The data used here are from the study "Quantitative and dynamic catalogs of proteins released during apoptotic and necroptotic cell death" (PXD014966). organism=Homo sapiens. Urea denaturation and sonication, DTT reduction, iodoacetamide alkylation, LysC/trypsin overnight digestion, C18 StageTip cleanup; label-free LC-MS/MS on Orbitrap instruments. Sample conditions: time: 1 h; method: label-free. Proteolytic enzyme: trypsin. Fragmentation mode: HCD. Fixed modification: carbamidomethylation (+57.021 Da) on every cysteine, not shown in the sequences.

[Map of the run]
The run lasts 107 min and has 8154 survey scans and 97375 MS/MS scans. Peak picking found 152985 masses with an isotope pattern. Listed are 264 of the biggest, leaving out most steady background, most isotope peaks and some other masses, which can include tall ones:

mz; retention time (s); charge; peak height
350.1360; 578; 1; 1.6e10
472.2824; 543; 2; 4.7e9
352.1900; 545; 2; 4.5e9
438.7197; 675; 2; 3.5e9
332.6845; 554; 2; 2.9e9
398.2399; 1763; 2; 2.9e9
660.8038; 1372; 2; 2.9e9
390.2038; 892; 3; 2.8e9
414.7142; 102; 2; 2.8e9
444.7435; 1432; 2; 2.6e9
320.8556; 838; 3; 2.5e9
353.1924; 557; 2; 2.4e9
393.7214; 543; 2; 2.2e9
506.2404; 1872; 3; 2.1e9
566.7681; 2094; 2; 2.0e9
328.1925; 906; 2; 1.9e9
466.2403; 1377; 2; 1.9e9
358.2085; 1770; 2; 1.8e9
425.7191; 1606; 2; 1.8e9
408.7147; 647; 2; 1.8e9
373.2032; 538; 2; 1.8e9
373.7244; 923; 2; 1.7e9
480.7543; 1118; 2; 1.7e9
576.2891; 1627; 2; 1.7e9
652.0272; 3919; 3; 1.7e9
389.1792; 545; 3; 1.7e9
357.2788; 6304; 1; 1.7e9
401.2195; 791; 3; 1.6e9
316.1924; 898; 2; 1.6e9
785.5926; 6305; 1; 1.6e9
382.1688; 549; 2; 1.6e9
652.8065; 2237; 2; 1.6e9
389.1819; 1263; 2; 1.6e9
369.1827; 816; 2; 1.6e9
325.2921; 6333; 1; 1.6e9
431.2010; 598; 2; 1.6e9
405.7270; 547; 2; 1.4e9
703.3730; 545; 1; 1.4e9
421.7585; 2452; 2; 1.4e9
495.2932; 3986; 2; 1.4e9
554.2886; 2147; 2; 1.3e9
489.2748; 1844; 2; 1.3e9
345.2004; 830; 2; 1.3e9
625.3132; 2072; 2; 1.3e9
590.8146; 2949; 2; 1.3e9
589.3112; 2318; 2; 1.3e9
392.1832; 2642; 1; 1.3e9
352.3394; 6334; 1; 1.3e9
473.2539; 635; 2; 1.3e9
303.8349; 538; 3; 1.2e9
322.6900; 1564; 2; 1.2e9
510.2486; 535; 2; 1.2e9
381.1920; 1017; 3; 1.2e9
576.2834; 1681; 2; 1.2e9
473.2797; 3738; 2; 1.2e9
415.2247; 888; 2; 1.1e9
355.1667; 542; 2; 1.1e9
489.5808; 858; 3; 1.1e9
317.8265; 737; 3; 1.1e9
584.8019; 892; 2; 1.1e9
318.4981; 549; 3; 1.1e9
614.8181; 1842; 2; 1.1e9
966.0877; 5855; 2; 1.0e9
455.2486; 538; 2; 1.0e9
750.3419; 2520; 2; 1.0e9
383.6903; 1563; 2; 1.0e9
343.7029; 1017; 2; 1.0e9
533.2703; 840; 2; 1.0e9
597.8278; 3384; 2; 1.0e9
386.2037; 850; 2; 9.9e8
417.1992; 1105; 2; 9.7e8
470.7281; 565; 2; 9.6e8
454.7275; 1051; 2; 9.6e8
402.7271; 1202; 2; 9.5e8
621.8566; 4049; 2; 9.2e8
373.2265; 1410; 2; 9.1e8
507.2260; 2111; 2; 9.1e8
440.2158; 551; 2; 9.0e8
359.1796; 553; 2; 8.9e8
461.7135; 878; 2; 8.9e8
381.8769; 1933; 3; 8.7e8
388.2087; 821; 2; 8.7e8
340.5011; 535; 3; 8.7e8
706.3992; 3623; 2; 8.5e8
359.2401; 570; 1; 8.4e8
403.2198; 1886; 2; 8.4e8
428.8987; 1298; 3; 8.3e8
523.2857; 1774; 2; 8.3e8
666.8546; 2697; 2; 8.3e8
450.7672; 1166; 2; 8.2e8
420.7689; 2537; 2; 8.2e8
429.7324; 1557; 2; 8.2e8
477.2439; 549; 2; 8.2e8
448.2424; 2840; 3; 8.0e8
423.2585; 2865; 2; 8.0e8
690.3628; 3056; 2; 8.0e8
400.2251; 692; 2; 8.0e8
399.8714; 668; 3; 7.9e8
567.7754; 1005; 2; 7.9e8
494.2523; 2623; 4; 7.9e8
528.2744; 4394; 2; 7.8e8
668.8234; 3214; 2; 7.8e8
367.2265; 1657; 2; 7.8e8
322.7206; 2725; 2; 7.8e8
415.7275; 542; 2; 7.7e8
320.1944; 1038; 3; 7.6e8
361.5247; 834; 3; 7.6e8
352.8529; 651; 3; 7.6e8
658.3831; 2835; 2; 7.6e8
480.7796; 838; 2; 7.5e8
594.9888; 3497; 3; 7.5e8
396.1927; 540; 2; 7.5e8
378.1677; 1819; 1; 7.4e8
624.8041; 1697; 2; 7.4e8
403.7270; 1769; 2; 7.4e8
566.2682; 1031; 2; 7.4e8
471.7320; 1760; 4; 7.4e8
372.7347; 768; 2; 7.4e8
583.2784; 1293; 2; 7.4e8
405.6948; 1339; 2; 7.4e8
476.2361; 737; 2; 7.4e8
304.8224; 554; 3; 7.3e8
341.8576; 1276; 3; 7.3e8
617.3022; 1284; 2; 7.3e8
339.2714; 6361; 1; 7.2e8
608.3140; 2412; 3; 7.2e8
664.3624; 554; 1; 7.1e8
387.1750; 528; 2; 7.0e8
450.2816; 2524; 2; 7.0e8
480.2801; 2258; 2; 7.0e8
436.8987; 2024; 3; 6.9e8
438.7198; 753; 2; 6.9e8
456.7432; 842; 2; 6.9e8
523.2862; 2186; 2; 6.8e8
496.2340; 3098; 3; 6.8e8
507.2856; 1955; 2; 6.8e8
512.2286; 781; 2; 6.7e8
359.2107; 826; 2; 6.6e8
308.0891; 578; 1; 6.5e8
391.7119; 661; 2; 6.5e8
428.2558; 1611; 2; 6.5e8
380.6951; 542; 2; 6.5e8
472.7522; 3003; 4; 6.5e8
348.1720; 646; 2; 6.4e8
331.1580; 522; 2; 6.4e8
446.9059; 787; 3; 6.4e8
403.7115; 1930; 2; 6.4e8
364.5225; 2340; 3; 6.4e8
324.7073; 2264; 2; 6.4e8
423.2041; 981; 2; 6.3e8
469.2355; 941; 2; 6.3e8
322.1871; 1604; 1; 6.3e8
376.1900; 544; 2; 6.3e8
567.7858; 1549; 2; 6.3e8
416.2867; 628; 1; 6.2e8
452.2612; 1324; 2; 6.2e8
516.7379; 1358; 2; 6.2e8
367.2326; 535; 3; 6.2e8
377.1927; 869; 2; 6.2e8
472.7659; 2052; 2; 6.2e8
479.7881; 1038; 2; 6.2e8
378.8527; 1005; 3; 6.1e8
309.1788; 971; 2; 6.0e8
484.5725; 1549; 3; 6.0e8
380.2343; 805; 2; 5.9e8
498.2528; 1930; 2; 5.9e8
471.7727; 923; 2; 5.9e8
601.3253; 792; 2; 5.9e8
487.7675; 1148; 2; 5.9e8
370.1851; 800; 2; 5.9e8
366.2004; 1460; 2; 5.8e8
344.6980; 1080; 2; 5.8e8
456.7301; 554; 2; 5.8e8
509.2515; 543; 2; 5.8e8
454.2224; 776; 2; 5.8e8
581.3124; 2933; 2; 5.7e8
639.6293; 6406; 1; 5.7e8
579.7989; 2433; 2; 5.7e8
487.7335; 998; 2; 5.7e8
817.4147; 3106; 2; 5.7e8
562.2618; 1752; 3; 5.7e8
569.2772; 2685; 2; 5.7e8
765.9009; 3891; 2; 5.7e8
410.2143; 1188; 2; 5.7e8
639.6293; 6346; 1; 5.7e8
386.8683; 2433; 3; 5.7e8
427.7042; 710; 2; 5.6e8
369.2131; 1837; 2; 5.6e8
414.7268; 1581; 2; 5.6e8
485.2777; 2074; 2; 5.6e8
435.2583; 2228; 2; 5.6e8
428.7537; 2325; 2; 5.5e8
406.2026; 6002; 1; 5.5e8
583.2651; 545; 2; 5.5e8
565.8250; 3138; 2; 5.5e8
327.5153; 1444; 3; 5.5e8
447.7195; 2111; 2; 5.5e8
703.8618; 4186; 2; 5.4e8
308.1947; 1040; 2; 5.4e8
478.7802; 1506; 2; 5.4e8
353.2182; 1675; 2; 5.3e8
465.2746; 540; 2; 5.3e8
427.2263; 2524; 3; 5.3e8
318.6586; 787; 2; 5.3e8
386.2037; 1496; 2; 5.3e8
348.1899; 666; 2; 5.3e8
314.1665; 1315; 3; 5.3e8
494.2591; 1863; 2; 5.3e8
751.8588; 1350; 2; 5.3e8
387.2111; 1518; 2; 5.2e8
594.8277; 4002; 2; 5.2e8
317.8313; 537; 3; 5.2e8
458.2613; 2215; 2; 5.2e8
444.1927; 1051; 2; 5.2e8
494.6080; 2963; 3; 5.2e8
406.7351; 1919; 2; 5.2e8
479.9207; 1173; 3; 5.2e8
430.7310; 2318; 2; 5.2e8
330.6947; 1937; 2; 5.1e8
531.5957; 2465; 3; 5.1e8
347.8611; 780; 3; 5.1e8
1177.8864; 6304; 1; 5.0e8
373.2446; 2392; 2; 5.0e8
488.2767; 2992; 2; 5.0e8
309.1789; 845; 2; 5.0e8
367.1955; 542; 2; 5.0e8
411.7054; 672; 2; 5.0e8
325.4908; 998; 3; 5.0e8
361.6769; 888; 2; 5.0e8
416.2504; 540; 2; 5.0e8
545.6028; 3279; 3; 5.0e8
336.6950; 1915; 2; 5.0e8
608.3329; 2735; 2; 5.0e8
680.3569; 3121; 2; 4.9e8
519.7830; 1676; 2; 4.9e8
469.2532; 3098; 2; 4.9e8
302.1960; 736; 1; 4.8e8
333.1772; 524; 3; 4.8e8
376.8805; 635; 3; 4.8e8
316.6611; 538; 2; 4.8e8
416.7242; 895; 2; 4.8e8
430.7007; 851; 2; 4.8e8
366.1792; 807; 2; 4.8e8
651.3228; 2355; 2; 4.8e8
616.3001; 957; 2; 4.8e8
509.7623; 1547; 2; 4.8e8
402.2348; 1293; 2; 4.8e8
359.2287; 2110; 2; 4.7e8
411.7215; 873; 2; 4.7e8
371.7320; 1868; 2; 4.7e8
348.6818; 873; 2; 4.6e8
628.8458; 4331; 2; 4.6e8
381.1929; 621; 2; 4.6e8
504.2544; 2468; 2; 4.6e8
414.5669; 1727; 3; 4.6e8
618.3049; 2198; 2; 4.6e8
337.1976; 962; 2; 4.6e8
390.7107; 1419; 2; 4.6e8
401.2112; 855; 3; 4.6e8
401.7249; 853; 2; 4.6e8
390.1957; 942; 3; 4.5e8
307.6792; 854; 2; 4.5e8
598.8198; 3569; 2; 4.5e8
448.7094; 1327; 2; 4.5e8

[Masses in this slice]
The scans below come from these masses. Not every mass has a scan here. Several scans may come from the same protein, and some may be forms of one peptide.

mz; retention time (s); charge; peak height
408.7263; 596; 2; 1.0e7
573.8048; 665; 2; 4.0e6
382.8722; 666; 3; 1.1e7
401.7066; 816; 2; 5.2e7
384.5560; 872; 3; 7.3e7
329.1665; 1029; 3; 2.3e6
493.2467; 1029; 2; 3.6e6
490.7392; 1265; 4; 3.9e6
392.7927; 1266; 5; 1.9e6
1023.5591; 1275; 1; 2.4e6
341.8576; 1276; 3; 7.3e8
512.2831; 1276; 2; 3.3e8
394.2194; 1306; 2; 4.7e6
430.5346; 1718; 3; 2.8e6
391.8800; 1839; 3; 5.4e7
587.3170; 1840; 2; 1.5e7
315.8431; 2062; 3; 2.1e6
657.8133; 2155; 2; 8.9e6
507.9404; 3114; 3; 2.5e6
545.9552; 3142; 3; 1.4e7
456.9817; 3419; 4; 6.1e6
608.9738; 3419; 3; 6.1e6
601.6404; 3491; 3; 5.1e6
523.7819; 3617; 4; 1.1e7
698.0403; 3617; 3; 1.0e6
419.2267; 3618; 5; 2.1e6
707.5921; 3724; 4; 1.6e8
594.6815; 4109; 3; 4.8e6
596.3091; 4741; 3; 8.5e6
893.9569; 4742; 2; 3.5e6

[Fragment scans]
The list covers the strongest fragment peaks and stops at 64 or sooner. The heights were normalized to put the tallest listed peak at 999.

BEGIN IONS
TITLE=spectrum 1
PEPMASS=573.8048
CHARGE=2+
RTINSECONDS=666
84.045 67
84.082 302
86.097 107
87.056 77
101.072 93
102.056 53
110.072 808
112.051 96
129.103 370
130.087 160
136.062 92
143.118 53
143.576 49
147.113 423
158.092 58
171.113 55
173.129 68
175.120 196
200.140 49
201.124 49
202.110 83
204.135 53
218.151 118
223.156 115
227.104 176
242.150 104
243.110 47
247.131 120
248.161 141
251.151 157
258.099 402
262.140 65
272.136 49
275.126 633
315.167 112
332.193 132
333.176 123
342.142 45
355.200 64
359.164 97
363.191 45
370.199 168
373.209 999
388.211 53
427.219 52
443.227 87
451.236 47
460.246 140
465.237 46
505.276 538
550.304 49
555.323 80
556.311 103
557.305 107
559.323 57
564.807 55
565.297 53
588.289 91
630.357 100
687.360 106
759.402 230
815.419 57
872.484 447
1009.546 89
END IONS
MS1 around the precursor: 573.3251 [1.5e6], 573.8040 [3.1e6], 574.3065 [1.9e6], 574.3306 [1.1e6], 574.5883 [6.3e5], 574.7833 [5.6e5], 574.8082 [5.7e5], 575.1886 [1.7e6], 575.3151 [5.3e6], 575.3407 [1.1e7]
Proposed peptide: HHLEAVQNAK
ID confidence: 99%
Alternatives: none
From: Bridging integrator 2 (BIN2, Q9UBW5)
Peak labels: imm(E-H2O) at 84.045, imm(K-NH3) at 84.082, imm(L/I) at 86.097, imm(N) at 87.056, imm(Q) at 101.072, imm(E) at 102.056, imm(H) at 110.072, y1-H2O at 129.103, y1-NH3 at 130.087, int. AV-CO at 143.118, y1 at 147.113, int. AV at 171.113, y2-H2O at 200.140, y2-NH3 at 201.124, y2 at 218.151, int. HL-CO at 223.156, int. QN at 243.110, a2 at 247.131, int. HL at 251.151, b2 at 275.126, y3-NH3 at 315.167, y3 at 332.193, b3-H2O at 370.199, b3 at 388.211, y4-NH3 at 443.227, b8 2+ at 465.237, y9 2+ at 505.276, y5 at 559.323, prec-NH3 2+ at 565.297, b5 at 588.289, y6 at 630.357, b6 at 687.360, y7 at 759.402, b7 at 815.419, y8 at 872.484, y9 at 1009.546

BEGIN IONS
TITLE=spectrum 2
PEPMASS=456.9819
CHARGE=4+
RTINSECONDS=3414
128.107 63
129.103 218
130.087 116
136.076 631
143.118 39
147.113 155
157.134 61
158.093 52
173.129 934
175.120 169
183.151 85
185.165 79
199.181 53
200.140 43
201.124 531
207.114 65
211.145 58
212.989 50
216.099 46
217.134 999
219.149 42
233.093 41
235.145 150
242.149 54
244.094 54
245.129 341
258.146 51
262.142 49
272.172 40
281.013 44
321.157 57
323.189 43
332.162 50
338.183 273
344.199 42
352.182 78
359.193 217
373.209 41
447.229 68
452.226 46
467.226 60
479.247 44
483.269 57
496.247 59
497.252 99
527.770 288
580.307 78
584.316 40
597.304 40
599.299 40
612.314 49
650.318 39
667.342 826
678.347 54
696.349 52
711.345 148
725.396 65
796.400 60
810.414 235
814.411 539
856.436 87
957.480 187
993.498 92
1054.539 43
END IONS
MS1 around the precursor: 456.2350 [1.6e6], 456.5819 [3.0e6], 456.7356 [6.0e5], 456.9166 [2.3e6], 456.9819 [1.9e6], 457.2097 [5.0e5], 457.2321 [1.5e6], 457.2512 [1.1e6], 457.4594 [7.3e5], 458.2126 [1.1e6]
Proposed peptide: VYNENLVHMIEHAQK
ID confidence: 90%
Alternatives: none
From: Pre-mRNA-splicing factor SPF27 (BCAS2, O75934)
Peak labels: y1-H2O at 129.103, y1-NH3 at 130.087, imm(Y) at 136.076, y1 at 147.113, a2 at 235.145, b2-H2O at 245.129, y2-NH3 at 258.146, y4 at 483.269, y8 2+ at 497.252, y5 at 612.314, y6 at 725.396, b7-H2O at 814.411, y7 at 856.436, y8 at 993.498
Probably co-isolated: TVLPFVNTHPDK (3+), giving b2 at 201.124, y2 at 262.142, y3 at 359.193, y5 at 597.304, y6 at 711.345, y7 at 810.414, y8 at 957.480, y9 at 1054.539

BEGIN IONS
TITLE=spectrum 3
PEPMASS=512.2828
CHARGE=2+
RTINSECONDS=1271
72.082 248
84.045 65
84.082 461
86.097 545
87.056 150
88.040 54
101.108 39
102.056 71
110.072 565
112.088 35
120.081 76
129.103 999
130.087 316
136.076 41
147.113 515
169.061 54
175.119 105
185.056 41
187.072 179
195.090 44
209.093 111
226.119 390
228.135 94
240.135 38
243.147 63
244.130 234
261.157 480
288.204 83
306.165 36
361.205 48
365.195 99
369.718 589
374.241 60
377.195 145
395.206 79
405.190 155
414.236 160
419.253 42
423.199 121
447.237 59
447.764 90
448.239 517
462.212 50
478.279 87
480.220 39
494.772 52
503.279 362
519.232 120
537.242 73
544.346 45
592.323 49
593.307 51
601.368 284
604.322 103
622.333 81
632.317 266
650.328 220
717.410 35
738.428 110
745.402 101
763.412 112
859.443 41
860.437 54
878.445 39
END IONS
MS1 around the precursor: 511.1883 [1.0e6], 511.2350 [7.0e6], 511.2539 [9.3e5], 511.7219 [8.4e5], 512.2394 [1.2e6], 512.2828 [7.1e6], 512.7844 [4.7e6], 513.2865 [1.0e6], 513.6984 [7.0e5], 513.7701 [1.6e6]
Proposed peptide: EGVHGGLINK
ID confidence: 99%
Alternatives: none
From: Profilin-1 (PFN1, P07737)
Peak labels: imm(V) at 72.082, imm(E-H2O) at 84.045, imm(K-NH3) at 84.082, imm(L/I) at 86.097, imm(N) at 87.056, imm(K) at 101.108, a1 at 102.056, imm(H) at 110.072, y1-H2O at 129.103, y1-NH3 at 130.087, y1 at 147.113, b2-H2O at 169.061, b2 at 187.072, int. HG at 195.090, int. IN at 228.135, y2-H2O at 243.147, y2-NH3 at 244.130, y2 at 261.157, y7-NH3 2+ at 361.205, int. HGGL at 365.195, y7 2+ at 369.718, y3 at 374.241, a4 at 395.206, b4-H2O at 405.190, y8 2+ at 419.253, b4 at 423.199, y9 2+ at 447.764, b5-H2O at 462.212, b5 at 480.220, prec-H2O 2+ at 503.279, b6-H2O at 519.232, b6 at 537.242, y5 at 544.346, y6 at 601.368, a7 at 622.333, b7-H2O at 632.317, b7 at 650.328, y7 at 738.428, b8-H2O at 745.402, b8 at 763.412, b9-H2O at 859.443, b9-NH3 at 860.437

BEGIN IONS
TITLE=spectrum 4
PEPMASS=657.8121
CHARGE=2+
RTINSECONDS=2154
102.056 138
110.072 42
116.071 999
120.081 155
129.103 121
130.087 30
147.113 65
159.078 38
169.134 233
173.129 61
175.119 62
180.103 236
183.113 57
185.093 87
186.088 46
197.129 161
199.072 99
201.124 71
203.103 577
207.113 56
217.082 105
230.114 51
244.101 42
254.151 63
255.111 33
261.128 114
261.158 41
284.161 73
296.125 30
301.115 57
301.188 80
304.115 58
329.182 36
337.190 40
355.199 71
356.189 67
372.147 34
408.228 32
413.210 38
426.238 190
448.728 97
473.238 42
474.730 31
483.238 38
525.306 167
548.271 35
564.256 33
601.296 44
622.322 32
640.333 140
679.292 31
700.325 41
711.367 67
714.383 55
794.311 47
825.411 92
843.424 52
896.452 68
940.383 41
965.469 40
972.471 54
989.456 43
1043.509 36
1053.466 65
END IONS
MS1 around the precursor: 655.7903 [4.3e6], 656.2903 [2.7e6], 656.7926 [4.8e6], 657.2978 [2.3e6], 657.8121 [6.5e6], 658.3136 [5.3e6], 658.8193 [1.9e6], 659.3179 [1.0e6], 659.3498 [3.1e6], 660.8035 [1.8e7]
Proposed peptide: PVSAAVDANASESP
ID confidence: 99%
Alternatives: none
From: Golgi reassembly-stacking protein 2 (GORASP2, Q9H8Y8)
Peak labels: imm(E) at 102.056, y1 at 116.071, int. SA at 159.078, a2 at 169.134, y2-H2O at 185.093, int. AN at 186.088, b2 at 197.129, int. SE-H2O at 199.072, y2 at 203.103, int. SE at 217.082, int. SAA at 230.114, b3 at 284.161, int. DAN at 301.115, int. SES at 304.115, int. VSAA at 329.182, b4-H2O at 337.190, b4 at 355.199, b5-H2O at 408.228, b5 at 426.238, b6 at 525.306, b7-H2O at 622.322, b7 at 640.333, b8 at 711.367, b9 at 825.411, b10 at 896.452, b11-H2O at 965.469

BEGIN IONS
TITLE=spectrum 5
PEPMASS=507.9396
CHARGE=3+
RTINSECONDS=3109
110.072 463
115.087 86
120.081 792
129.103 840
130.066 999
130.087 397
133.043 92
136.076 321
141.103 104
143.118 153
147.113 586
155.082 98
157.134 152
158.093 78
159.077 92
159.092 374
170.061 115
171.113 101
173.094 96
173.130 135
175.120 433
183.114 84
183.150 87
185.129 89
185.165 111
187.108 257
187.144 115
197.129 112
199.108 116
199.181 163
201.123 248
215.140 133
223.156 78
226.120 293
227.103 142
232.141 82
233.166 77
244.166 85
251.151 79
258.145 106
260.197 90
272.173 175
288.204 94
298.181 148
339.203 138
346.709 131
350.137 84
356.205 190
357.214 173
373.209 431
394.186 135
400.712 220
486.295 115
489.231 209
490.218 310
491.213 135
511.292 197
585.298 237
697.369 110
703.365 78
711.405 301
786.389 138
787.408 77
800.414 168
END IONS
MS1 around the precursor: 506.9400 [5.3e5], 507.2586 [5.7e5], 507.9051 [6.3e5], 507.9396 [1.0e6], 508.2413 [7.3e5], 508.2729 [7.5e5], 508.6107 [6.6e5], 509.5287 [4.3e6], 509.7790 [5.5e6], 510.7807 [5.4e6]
Proposed peptide: KLDPGWNPQIPEK
ID confidence: 99%
Alternatives: none
From: Acyl-CoA-binding domain-containing protein 6 (ACBD6, Q9BR61)
Peak labels: y1-H2O at 129.103, y1-NH3 at 130.087, y1 at 147.113, imm(W) at 159.092, y3 2+ at 187.108, y2-H2O at 258.145, b3-H2O at 339.203, y6 2+ at 356.205, b3 at 357.214, y3 at 373.209, y4 at 486.295, b5 at 511.292, b6 at 697.369, y6 at 711.405

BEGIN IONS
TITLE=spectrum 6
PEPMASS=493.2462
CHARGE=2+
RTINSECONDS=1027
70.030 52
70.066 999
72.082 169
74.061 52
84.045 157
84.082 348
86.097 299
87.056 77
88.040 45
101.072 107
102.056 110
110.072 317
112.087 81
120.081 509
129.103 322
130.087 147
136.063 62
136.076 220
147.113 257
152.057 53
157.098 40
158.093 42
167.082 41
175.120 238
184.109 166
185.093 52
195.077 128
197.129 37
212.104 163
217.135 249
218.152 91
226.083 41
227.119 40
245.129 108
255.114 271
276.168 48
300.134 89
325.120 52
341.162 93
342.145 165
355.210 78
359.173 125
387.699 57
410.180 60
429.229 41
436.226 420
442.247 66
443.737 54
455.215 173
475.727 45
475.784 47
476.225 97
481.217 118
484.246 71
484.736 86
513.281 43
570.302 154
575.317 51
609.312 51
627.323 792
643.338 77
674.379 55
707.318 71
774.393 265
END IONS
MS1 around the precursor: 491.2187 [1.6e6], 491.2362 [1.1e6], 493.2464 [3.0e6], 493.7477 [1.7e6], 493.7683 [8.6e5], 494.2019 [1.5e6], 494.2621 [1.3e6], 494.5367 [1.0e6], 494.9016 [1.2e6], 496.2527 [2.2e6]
Proposed peptide: NPFGGASHAK
ID confidence: 99%
Alternatives: none
From: Small ribosomal subunit protein uS12 (RPS23, P62266)
Peak labels: imm(P) at 70.066, imm(K-NH3) at 84.082, a1 at 87.056, imm(H) at 110.072, imm(F) at 120.081, y1-H2O at 129.103, y1-NH3 at 130.087, y1 at 147.113, a2 at 184.109, b2-NH3 at 195.077, b2 at 212.104, int. PF-CO at 217.135, y2 at 218.152, int. PF at 245.129, b3-H2O at 341.162, b3-NH3 at 342.145, y3 at 355.210, b3 at 359.173, y8 2+ at 387.699, y9 2+ at 436.226, y4 at 442.247, prec-H2O 2+ at 484.246, prec-NH3 2+ at 484.736, y5 at 513.281, y6 at 570.302, y7-H2O at 609.312, y7 at 627.323, y8 at 774.393

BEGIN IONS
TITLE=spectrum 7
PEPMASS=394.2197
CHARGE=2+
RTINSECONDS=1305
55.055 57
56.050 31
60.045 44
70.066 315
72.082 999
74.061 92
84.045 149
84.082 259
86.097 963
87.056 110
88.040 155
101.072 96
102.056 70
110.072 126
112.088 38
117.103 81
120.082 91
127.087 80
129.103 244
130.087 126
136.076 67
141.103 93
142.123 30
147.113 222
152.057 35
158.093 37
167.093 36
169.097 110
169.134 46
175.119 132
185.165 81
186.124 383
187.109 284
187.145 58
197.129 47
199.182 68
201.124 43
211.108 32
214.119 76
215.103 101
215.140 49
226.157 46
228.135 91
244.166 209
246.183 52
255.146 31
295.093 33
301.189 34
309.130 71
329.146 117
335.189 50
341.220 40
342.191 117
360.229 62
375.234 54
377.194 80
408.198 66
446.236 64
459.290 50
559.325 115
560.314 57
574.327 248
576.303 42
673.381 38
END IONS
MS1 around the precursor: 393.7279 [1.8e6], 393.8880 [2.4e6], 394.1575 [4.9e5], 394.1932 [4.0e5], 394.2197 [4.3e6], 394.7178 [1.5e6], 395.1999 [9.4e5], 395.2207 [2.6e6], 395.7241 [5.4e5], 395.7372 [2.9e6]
Proposed peptide: NVDVNVK
ID confidence: 99%
Alternatives: none
From: Acyl-CoA-binding domain-containing protein 6 (ACBD6, Q9BR61)
Peak labels: imm(V) at 72.082, imm(K-NH3) at 84.082, a1 at 87.056, imm(D) at 88.040, y1-H2O at 129.103, y1-NH3 at 130.087, y1 at 147.113, a2 at 186.124, b2 at 214.119, y2 at 246.183, b3 at 329.146, y3 at 360.229, y4 at 459.290, y5 at 574.327, y6 at 673.381

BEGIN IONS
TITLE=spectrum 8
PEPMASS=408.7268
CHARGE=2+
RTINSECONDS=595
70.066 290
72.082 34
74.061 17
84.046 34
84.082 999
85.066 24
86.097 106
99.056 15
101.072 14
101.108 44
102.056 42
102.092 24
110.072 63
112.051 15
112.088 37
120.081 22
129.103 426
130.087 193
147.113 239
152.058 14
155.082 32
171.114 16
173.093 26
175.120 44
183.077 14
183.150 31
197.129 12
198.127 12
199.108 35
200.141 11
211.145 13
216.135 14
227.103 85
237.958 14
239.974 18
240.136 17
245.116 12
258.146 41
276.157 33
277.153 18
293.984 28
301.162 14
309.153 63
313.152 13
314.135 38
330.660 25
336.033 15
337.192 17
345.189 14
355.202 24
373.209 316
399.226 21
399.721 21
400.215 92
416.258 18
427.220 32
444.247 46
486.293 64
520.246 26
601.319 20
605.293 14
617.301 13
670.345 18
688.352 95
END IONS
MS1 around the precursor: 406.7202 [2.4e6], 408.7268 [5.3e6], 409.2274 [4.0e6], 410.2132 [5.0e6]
Proposed peptide: KSDIPEK
ID confidence: 99%
Alternatives: none
From: Nucleolar transcription factor 1 (UBTF, P17480)
Peak labels: imm(P) at 70.066, imm(E-H2O) at 84.046, imm(K-NH3) at 84.082, imm(L/I) at 86.097, a1 at 101.108, imm(E) at 102.056, y1-H2O at 129.103, y1-NH3 at 130.087, y1 at 147.113, int. IP-CO at 183.150, b2-H2O at 198.127, b2-NH3 at 199.108, int. IP at 211.145, b2 at 216.135, int. PE at 227.103, y2-H2O at 258.146, y2 at 276.157, y5 2+ at 301.162, b3-H2O at 313.152, b3-NH3 at 314.135, y3-H2O at 355.202, y3 at 373.209, prec-H2O 2+ at 399.721, prec-NH3 2+ at 400.215, b4-NH3 at 427.220, b4 at 444.247, y4 at 486.293, y5 at 601.319, b6 at 670.345, y6 at 688.352

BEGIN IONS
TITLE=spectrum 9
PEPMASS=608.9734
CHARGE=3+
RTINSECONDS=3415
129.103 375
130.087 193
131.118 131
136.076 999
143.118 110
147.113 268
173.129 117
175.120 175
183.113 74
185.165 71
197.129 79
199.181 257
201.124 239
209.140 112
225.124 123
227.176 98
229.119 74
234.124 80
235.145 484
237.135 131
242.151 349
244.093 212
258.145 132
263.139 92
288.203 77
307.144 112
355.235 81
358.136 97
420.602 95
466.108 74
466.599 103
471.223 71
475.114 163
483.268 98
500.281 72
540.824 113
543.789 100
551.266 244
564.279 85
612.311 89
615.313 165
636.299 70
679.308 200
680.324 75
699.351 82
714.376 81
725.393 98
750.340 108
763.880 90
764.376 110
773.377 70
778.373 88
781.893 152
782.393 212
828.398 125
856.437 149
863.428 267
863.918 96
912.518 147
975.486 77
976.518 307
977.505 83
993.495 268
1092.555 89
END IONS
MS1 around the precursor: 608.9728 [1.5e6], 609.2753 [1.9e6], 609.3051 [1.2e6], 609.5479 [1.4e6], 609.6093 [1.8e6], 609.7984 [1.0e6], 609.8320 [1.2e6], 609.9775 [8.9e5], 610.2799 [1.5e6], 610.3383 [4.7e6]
The same neutral mass as scan 2, in a different charge state and at about the same time. The peaks in common include scan 2's y1, y4, y5, y6, y7 and y8.
Proposed peptide: VYNENLVHMIEHAQK
ID confidence: 99%
Alternatives: none
From: Pre-mRNA-splicing factor SPF27 (BCAS2, O75934)
Peak labels: y1-H2O at 129.103, y1-NH3 at 130.087, imm(Y) at 136.076, y1 at 147.113, a2 at 235.145, y2-NH3 at 258.145, b2 at 263.139, int. NEN at 358.136, int. NENL at 471.223, y4 at 483.268, y5 at 612.311, y6 at 725.393, y13-NH3 2+ at 773.377, y13 2+ at 781.893, y13 2+ isotope at 782.393, y7 at 856.437, y14 2+ at 863.428, y8-H2O at 975.486, y8 at 993.495, y9 at 1092.555

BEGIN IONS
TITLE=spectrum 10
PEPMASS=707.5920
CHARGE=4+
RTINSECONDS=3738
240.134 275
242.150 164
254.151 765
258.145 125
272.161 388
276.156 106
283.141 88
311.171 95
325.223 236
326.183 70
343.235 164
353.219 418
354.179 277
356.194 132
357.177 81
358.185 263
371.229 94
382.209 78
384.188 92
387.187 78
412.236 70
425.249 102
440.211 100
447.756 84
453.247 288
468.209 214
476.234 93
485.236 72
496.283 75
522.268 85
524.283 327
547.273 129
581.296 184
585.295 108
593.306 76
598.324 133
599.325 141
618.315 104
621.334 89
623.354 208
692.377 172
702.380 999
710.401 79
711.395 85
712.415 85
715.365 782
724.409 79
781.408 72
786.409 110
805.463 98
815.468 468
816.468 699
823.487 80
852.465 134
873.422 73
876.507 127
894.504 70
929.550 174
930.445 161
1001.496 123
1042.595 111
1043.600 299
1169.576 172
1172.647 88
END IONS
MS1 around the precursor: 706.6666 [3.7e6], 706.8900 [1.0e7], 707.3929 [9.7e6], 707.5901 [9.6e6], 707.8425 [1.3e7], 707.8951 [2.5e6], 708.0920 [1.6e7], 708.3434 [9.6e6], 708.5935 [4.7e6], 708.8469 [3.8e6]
Proposed peptide: none found

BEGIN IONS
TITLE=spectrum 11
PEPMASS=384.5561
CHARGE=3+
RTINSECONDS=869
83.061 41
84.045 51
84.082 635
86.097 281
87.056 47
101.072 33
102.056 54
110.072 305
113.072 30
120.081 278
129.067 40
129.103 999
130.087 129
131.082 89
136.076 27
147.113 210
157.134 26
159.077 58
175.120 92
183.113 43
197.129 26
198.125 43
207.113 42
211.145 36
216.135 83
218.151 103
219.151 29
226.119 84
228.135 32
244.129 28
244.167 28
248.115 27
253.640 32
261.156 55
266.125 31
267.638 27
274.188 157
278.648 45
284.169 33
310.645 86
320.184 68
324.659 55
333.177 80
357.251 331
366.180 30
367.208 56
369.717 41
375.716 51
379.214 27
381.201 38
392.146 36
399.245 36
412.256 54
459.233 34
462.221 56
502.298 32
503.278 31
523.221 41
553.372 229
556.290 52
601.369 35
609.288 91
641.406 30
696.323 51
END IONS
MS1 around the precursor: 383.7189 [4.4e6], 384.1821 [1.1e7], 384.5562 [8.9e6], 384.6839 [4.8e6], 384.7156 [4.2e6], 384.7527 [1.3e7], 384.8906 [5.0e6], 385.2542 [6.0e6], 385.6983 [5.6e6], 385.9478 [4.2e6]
Against scan 3, this peptide measures about 128.10 Da heavier. Shared peaks include scan 3's y1, y2, y6 and y7 2+.
Proposed peptide: KEGVHGGLINK
ID confidence: 98%
Alternatives: none
From: Profilin-1 (PFN1, P07737)
Peak labels: imm(E-H2O) at 84.045, imm(K-NH3) at 84.082, imm(L/I) at 86.097, imm(N) at 87.056, imm(E) at 102.056, imm(H) at 110.072, y1-H2O at 129.103, y1-NH3 at 130.087, y2 2+ at 131.082, y1 at 147.113, int. GGL at 228.135, y2-NH3 at 244.129, y4 2+ at 244.167, y2 at 261.156, b5-NH3 2+ at 267.638, b7-NH3 2+ at 324.659, b7 2+ at 333.177, y7 2+ at 369.717, b8-NH3 2+ at 381.201, b10 2+ at 503.278, y6 at 601.369

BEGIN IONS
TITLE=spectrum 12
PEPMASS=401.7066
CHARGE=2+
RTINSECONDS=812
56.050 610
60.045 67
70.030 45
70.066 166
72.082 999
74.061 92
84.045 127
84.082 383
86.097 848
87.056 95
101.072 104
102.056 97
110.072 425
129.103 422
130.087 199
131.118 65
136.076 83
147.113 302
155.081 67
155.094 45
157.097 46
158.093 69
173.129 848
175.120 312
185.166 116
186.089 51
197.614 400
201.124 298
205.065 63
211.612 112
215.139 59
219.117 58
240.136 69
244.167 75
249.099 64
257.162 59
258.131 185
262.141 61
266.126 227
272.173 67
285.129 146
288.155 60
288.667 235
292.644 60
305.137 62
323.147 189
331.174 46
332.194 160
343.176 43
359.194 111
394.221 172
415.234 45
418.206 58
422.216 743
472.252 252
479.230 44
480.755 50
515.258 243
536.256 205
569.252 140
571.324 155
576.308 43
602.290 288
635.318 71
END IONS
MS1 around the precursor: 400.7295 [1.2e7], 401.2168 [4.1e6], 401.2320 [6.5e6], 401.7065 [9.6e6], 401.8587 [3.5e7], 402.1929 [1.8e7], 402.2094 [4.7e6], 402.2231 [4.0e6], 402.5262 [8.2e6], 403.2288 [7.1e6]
Proposed peptide: SLSPQDR
ID confidence: 85%
Alternatives: none of these (15%)
From: Nucleolar transcription factor 1 (UBTF, P17480)
Peak labels: a1 at 60.045, imm(P) at 70.066, imm(Q-NH3) at 84.045, imm(L/I) at 86.097, imm(Q) at 101.072, y1-NH3 at 158.093, a2 at 173.129, y1 at 175.120, b2 at 201.124, y4 2+ at 258.131, b3 at 288.155, y5-H2O 2+ at 292.644, y3 at 418.206, y4 at 515.258, y5 at 602.290

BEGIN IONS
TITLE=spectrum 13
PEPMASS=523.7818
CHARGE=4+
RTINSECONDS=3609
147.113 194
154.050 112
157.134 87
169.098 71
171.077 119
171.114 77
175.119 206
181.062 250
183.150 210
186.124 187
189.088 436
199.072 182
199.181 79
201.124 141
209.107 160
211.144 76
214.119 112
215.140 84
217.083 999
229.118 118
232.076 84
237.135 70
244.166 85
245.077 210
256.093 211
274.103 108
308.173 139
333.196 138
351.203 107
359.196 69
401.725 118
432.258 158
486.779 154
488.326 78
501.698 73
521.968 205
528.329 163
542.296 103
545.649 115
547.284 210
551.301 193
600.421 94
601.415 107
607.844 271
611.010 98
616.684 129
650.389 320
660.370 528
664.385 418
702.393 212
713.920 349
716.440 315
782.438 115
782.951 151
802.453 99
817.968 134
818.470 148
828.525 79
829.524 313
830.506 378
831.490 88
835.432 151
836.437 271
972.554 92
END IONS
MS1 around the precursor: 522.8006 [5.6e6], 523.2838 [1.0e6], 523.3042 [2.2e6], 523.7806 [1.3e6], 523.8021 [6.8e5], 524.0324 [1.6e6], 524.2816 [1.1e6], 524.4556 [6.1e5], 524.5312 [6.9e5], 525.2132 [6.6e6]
Proposed peptide: DENVAHVLLEGLHHQRPK
ID confidence: 99%
Alternatives: none
From: Integrin alpha-4 (ITGA4, P13612)
Peak labels: y1 at 147.113, a2 at 217.083, y2 at 244.166, b2 at 245.077, int. VAH at 308.173, y5 2+ at 333.196, y6 2+ at 401.725, y8 2+ at 486.779, y13 3+ at 521.968, y4 at 528.329, y9-H2O 2+ at 542.296, y14 3+ at 545.649, y9 2+ at 551.301, y10 2+ at 607.844, y16 3+ at 616.684, y11 2+ at 664.385, y12 2+ at 713.920, y6 at 802.453, y14 2+ at 817.968, y14 2+ isotope at 818.470, y8 at 972.554

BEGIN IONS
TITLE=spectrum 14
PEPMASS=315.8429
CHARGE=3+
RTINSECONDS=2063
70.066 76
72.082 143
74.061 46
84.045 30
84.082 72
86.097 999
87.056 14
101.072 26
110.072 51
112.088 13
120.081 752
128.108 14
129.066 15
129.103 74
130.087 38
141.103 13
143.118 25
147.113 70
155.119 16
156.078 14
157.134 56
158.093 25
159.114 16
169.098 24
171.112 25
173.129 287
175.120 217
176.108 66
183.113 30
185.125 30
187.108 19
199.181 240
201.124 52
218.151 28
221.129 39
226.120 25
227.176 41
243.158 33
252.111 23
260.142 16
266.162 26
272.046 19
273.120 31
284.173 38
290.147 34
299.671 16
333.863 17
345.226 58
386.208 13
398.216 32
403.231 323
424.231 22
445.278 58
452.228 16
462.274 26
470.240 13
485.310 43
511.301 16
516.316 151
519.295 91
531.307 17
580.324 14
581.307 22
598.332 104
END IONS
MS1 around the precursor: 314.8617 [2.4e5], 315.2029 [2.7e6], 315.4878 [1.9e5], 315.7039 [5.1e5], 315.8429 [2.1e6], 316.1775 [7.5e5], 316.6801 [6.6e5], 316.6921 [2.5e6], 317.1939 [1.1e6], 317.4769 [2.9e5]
Proposed peptide: FTVSLNHK
ID confidence: 99%
Alternatives: none
From: Arf-GAP with coiled-coil, ANK repeat and PH domain-containing protein 1 (ACAP1, Q15027)
Peak labels: imm(V) at 72.082, y1 2+ at 74.061, imm(K-NH3) at 84.082, imm(L/I) at 86.097, imm(N) at 87.056, imm(H) at 110.072, imm(F) at 120.081, y1-H2O at 129.103, y1-NH3 at 130.087, y1 at 147.113, int. VS-CO at 159.114, int. VS-H2O at 169.098, int. TV-CO at 173.129, int. TV-H2O at 183.113, int. VS at 187.108, int. TV at 201.124, a2 at 221.129, int. NH at 252.111, y2-H2O at 266.162, y2 at 284.173, y5 2+ at 299.671, y3 at 398.216, int. SLNH at 452.228, y4 at 511.301, y5-H2O at 580.324, y5-NH3 at 581.307, y5 at 598.332

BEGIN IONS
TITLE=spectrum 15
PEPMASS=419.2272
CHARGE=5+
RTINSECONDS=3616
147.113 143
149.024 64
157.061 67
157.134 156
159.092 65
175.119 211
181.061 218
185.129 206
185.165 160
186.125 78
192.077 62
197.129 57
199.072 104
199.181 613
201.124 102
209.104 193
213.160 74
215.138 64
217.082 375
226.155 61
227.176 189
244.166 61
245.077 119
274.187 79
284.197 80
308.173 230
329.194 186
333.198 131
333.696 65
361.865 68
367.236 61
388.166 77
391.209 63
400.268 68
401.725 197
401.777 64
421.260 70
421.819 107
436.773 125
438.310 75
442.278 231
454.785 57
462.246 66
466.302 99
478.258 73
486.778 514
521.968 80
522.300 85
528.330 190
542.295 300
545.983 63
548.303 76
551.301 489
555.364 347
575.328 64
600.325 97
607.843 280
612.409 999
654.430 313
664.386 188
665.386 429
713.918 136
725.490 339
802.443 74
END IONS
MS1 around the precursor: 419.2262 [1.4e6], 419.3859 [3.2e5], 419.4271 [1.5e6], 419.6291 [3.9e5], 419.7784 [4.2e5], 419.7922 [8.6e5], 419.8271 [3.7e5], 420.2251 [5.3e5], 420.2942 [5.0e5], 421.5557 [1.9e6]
Same neutral mass as scan 13, in a different charge state and at about the same time. The peaks in common include that scan's y6, y6 2+, y8 2+, y9 2+, y10 2+, y11 2+, y12 2+ and y13 3+.
Proposed peptide: DENVAHVLLEGLHHQRPK
ID confidence: 99%
Alternatives: none
From: Integrin alpha-4 (ITGA4, P13612)
Peak labels: y1 at 147.113, a2 at 217.082, y2-H2O at 226.155, y2 at 244.166, b2 at 245.077, int. VAH at 308.173, y5 2+ at 333.198, y3 at 400.268, y6 2+ at 401.725, int. AHVL at 421.260, y8 2+ at 486.778, y13 3+ at 521.968, y13 3+ isotope at 522.300, y4 at 528.330, y9-H2O 2+ at 542.295, y9 2+ at 551.301, y10 2+ at 607.843, y11 2+ at 664.386, y5 at 665.386, y12 2+ at 713.918, y6 at 802.443

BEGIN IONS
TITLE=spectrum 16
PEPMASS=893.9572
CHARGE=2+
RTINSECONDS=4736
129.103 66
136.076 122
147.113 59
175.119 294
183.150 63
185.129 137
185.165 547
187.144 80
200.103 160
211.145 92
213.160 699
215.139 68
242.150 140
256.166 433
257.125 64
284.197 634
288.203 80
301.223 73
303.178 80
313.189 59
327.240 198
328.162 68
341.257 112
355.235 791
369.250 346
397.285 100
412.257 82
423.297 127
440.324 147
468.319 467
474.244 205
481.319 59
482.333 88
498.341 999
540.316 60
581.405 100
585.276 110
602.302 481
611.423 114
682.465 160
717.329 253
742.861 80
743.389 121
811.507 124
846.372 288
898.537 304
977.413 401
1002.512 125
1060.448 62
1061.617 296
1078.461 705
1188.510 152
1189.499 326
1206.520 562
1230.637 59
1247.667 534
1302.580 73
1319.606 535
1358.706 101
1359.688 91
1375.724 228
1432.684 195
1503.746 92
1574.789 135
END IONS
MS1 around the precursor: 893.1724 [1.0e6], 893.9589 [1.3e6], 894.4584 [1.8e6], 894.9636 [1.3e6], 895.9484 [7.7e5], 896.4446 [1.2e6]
Proposed peptide: VIAALLQTMEDQGNQR
ID confidence: 99%
Alternatives: none
From: Importin-5 (IPO5, O00410)
Peak labels: y1 at 175.119, int. IA at 185.129, a2 at 185.165, b2 at 213.160, int. LQ at 242.150, int. IAA at 256.166, b3 at 284.197, y2 at 303.178, a4 at 327.240, b4 at 355.235, int. IAAL at 369.250, a5 at 440.324, b5 at 468.319, y4 at 474.244, b6 at 581.405, y5-NH3 at 585.276, y5 at 602.302, y6 at 717.329, y7 at 846.372, y8 at 977.413, y9-H2O at 1060.448, y9 at 1078.461, y10-H2O at 1188.510, y10-NH3 at 1189.499, y10 at 1206.520, y11-NH3 at 1302.580, y11 at 1319.606, y12 at 1432.684

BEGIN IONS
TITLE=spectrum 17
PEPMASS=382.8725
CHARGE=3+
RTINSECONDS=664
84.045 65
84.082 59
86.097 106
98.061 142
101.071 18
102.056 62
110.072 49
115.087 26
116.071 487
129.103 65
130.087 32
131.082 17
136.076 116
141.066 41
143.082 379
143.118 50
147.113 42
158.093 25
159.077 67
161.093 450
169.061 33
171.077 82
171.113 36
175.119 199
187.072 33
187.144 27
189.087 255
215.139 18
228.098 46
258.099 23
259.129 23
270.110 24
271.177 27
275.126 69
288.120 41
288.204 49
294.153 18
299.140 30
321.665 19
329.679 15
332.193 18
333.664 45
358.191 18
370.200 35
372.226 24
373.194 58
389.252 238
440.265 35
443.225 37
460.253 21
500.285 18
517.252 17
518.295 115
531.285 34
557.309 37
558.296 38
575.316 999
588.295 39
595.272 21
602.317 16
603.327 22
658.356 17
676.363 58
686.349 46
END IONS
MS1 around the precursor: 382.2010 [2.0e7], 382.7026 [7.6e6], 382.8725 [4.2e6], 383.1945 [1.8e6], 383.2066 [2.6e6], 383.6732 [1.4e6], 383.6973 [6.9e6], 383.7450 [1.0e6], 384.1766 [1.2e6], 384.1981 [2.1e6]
Same neutral mass as scan 1, at another charge and at about the same time. Shared peaks include that scan's b2, b5, y1 and y3.
Proposed peptide: HHLEAVQNAK
ID confidence: 90%
Alternatives: none
From: Bridging integrator 2 (BIN2, Q9UBW5)
Peak labels: imm(E-H2O) at 84.045, imm(K-NH3) at 84.082, imm(L/I) at 86.097, imm(Q) at 101.071, imm(E) at 102.056, imm(H) at 110.072, y1-H2O at 129.103, y1-NH3 at 130.087, y1 at 147.113, b4 2+ at 259.129, b2 at 275.126, y3 at 332.193, b3-H2O at 370.200, y4-NH3 at 443.225, y4 at 460.253, b4 at 517.252, b5 at 588.295

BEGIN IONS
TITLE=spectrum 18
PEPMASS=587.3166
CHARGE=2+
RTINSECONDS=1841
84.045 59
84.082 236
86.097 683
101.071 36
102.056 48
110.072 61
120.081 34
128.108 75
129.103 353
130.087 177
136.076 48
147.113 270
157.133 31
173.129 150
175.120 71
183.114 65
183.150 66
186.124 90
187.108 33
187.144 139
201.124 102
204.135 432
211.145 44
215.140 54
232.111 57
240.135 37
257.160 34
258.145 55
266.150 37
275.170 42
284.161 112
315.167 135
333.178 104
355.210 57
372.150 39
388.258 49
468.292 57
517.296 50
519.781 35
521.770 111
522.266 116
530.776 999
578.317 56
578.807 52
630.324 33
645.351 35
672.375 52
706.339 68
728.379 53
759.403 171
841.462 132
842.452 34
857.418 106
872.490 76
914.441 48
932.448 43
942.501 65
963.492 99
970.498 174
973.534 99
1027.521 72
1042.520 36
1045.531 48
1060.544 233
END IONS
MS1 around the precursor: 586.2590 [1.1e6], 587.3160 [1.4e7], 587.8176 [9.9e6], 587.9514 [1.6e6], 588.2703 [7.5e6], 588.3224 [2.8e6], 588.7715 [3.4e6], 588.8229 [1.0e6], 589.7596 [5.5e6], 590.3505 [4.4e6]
Proposed peptide: IPTRPFEEGK
ID confidence: 99%
Alternatives: none
From: Golgi reassembly-stacking protein 2 (GORASP2, Q9H8Y8)
Peak labels: imm(E-H2O) at 84.045, imm(K-NH3) at 84.082, imm(L/I) at 86.097, imm(E) at 102.056, imm(F) at 120.081, y1-H2O at 129.103, y1-NH3 at 130.087, y1 at 147.113, a2 at 183.150, y2-H2O at 186.124, y2-NH3 at 187.108, y2 at 204.135, b2 at 211.145, y3-H2O at 315.167, y3 at 333.178, int. PTR at 355.210, b4 at 468.292, y9-H2O 2+ at 521.770, y9-NH3 2+ at 522.266, y9 2+ at 530.776, prec-H2O 2+ at 578.317, prec-NH3 2+ at 578.807, y6 at 706.339, int. PTRPFE at 728.379, b7 at 841.462, a8 at 942.501, y8 at 963.492, b8 at 970.498, b9 at 1027.521, y9 at 1060.544

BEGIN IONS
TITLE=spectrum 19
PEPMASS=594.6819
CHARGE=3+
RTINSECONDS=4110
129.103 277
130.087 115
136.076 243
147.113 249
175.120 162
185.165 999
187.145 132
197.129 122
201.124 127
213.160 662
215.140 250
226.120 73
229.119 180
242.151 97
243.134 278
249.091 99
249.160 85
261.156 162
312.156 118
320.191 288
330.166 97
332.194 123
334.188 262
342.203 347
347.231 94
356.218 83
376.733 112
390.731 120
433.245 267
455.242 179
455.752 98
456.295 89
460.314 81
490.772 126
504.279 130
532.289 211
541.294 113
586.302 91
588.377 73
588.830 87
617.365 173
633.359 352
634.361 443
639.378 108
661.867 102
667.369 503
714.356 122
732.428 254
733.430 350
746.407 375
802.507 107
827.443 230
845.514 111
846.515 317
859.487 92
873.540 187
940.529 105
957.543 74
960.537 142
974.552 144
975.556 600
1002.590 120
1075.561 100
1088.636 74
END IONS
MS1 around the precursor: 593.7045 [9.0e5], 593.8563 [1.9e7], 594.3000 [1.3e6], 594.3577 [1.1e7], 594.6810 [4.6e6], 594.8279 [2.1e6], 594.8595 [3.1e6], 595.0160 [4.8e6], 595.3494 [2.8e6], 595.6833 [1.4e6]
Proposed peptide: YLRPHLEATLQLSLK
ID confidence: 99%
Alternatives: none
From: Importin-5 (IPO5, O00410)
Peak labels: y1-H2O at 129.103, y1-NH3 at 130.087, imm(Y) at 136.076, y1 at 147.113, a2 at 249.160, b5 2+ at 334.188, y3 at 347.231, b6 2+ at 390.731, y4 at 460.314, b8 2+ at 490.772, b9-H2O 2+ at 532.289, b9 2+ at 541.294, y5 at 588.377, b10-H2O 2+ at 588.830, a5 at 639.378, b11 2+ at 661.867, b5 at 667.369, y7 at 802.507, y8 at 873.540, y9 at 1002.590
Probably co-isolated: VLELVSITANK (2+), giving b2 at 213.160, y2 at 261.156, y3 at 332.194, b3 at 342.203, y4 at 433.245, y6 at 633.359, y7 at 732.428, y8 at 845.514, y9 at 974.552

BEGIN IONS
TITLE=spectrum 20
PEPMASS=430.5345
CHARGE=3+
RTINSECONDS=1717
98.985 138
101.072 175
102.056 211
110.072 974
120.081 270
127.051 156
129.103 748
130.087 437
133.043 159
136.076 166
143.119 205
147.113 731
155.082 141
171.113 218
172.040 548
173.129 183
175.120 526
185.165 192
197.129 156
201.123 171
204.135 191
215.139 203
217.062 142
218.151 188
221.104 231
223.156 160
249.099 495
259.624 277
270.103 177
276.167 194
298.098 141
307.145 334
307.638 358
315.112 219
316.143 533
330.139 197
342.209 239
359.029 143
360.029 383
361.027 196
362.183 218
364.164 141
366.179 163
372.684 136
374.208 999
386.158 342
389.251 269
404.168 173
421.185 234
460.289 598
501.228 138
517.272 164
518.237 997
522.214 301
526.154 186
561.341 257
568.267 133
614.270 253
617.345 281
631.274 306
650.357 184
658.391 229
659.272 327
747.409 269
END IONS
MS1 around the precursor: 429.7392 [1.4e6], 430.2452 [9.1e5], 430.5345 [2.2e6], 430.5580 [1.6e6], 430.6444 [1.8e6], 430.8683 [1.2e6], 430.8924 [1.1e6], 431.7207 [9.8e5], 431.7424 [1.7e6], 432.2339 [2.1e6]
Proposed peptide: [Gln->pyro-Glu]-QHICHIPGCGK
ID confidence: 99%
Alternatives: none
From: Transcription factor Sp3 (SP3, Q02447)
Peak labels: imm(Q) at 101.072, imm(H) at 110.072, y1-H2O at 129.103, y1-NH3 at 130.087, imm(C(cam)) at 133.043, y1 at 147.113, y2 at 204.135, a2 at 221.104, b2 at 249.099, y5 2+ at 259.624, int. PGC at 315.112, b5 2+ at 330.139, b3 at 362.183, y3 at 364.164, y4 at 421.185, y5 at 518.237, b4 at 522.214, a5 at 631.274, b5 at 659.272
Probably co-isolated: EHHIDPTAITR (3+), giving y1 at 175.120, y2 at 276.167, y3 at 389.251, b3 at 404.168, y4 at 460.289, y6 at 658.391

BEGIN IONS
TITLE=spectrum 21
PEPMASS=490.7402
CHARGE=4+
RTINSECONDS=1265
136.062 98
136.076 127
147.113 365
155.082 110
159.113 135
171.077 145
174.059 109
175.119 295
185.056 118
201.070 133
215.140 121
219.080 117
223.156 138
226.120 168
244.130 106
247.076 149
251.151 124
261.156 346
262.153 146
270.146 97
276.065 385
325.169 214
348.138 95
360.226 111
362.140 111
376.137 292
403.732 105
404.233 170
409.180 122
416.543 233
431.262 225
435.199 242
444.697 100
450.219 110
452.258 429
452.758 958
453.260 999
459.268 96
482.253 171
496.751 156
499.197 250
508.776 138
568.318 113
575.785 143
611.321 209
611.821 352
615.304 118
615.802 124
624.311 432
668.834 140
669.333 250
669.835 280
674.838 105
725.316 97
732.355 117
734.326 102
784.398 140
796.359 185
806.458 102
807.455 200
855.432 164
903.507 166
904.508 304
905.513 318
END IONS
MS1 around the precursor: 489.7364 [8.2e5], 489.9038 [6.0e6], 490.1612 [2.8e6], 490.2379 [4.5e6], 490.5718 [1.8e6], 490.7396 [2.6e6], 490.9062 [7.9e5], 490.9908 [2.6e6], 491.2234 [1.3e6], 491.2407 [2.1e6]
Proposed peptide: M[Oxidation]DVHITPGTHASEHAVNK
ID confidence: 99%
Alternatives: none
From: Cytosolic iron-sulfur assembly component 2B (CIAO2B, Q9Y3D0)
Peak labels: y1 at 147.113, y2-NH3 at 244.130, y2 at 261.156, y3 at 360.226, b3 at 362.140, y12 3+ at 416.543, y4 at 431.262, b4-CH4SO at 435.199, y9 2+ at 496.751, b4 at 499.197, y5 at 568.318, y11 2+ at 575.785, y12-H2O 2+ at 615.304, y12-NH3 2+ at 615.802, y12 2+ at 624.311, y13 2+ at 674.838, y7 at 784.398, y8 at 855.432

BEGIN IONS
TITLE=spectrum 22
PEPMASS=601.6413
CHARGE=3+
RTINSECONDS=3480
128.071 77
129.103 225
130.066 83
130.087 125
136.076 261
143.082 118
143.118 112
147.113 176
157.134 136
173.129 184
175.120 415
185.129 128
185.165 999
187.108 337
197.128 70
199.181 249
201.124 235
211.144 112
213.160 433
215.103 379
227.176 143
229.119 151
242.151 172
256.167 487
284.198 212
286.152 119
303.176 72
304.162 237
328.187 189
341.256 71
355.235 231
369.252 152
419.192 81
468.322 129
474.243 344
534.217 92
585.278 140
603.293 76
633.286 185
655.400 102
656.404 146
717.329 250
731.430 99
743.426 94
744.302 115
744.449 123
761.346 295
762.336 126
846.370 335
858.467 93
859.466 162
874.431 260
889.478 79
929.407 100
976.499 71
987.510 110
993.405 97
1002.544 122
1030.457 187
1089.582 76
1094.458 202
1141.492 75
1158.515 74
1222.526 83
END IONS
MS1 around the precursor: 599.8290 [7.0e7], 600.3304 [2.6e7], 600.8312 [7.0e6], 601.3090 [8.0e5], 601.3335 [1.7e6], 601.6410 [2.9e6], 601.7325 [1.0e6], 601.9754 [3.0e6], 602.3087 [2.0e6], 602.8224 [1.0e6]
Relative to scan 16, this peptide measures about 16.00 Da heavier. Recurring here: scan 16's b3, b4, b5, y1, y2, y4, y6 and y7. Shifted by that mass: that scan's y8 to 993.405, y9 to 1094.458, y10 to 1222.526.
Proposed peptide: VIAALLQTM[Oxidation]EDQGNQR
ID confidence: 99%
Alternatives: none
From: Importin-5 (IPO5, O00410)
Peak labels: y1 at 175.120, a2 at 185.165, b2 at 213.160, int. IAA at 256.167, b3 at 284.198, y2-NH3 at 286.152, y2 at 303.176, b4 at 355.235, int. IAAL at 369.252, b5 at 468.322, y4 at 474.243, y5-NH3 at 585.278, y6 at 717.329, y7 at 846.370, y8-CH4SO at 929.407, y8 at 993.405, y9-CH4SO at 1030.457, y9 at 1094.458, y10-CH4SO at 1158.515, y10 at 1222.526
Probably co-isolated: DVLLQVDDER (2+), giving b2 at 215.103, y2 at 304.162, b3 at 328.187, y3 at 419.192, y4 at 534.217, y5 at 633.286, y6 at 761.346, y7 at 874.431, y8 at 987.510

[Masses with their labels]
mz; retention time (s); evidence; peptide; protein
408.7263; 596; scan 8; KSDIPEK; UBTF
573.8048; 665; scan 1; HHLEAVQNAK; BIN2
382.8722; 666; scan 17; HHLEAVQNAK; BIN2
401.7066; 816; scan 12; SLSPQDR; UBTF
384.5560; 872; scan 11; KEGVHGGLINK; PFN1
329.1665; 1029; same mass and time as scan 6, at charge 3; NPFGGASHAK; RPS23
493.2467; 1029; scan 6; NPFGGASHAK; RPS23
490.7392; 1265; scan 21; M[Oxidation]DVHITPGTHASEHAVNK; CIAO2B
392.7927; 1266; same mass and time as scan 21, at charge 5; M[Oxidation]DVHITPGTHASEHAVNK; CIAO2B
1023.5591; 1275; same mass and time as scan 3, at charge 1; EGVHGGLINK; PFN1
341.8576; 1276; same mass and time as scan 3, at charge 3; EGVHGGLINK; PFN1
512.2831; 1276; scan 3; EGVHGGLINK; PFN1
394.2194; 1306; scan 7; NVDVNVK; ACBD6
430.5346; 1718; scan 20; [Gln->pyro-Glu]-QHICHIPGCGK; SP3
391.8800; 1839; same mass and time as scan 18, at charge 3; IPTRPFEEGK; GORASP2
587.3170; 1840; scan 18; IPTRPFEEGK; GORASP2
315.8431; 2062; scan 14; FTVSLNHK; ACAP1
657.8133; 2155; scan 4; PVSAAVDANASESP; GORASP2
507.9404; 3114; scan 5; KLDPGWNPQIPEK; ACBD6
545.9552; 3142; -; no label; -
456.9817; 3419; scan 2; VYNENLVHMIEHAQK; BCAS2
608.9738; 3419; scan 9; VYNENLVHMIEHAQK; BCAS2
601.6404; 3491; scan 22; VIAALLQTM[Oxidation]EDQGNQR; IPO5
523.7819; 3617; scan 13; DENVAHVLLEGLHHQRPK; ITGA4
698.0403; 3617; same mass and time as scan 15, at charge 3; DENVAHVLLEGLHHQRPK; ITGA4
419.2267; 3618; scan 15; DENVAHVLLEGLHHQRPK; ITGA4
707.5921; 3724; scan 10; no label; -
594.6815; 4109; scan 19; YLRPHLEATLQLSLK; IPO5
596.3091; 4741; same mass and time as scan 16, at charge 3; VIAALLQTMEDQGNQR; IPO5
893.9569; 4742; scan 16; VIAALLQTMEDQGNQR; IPO5

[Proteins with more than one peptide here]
- Scans 3 and 11: 2 peptides of Profilin-1 (PFN1, P07737). These scans cover residues 116-126 of its 140 residues.
- Scans 4 and 18: 2 peptides of Golgi reassembly-stacking protein 2 (GORASP2, Q9H8Y8). These scans cover residues 202-211 and 439-452 of its 452 residues.
- Scans 5 and 7: 2 peptides of Acyl-CoA-binding domain-containing protein 6 (ACBD6, Q9BR61). These scans cover residues 120-132 and 182-188 of its 282 residues.
- Scans 8 and 12: 2 peptides of Nucleolar transcription factor 1 (UBTF, P17480). These scans cover residues 192-198 and 636-642 of its 764 residues.
- Scans 16, 19 and 22: 2 peptides of Importin-5 (IPO5, O00410). These scans cover residues 250-264 and 442-457 of its 1097 residues.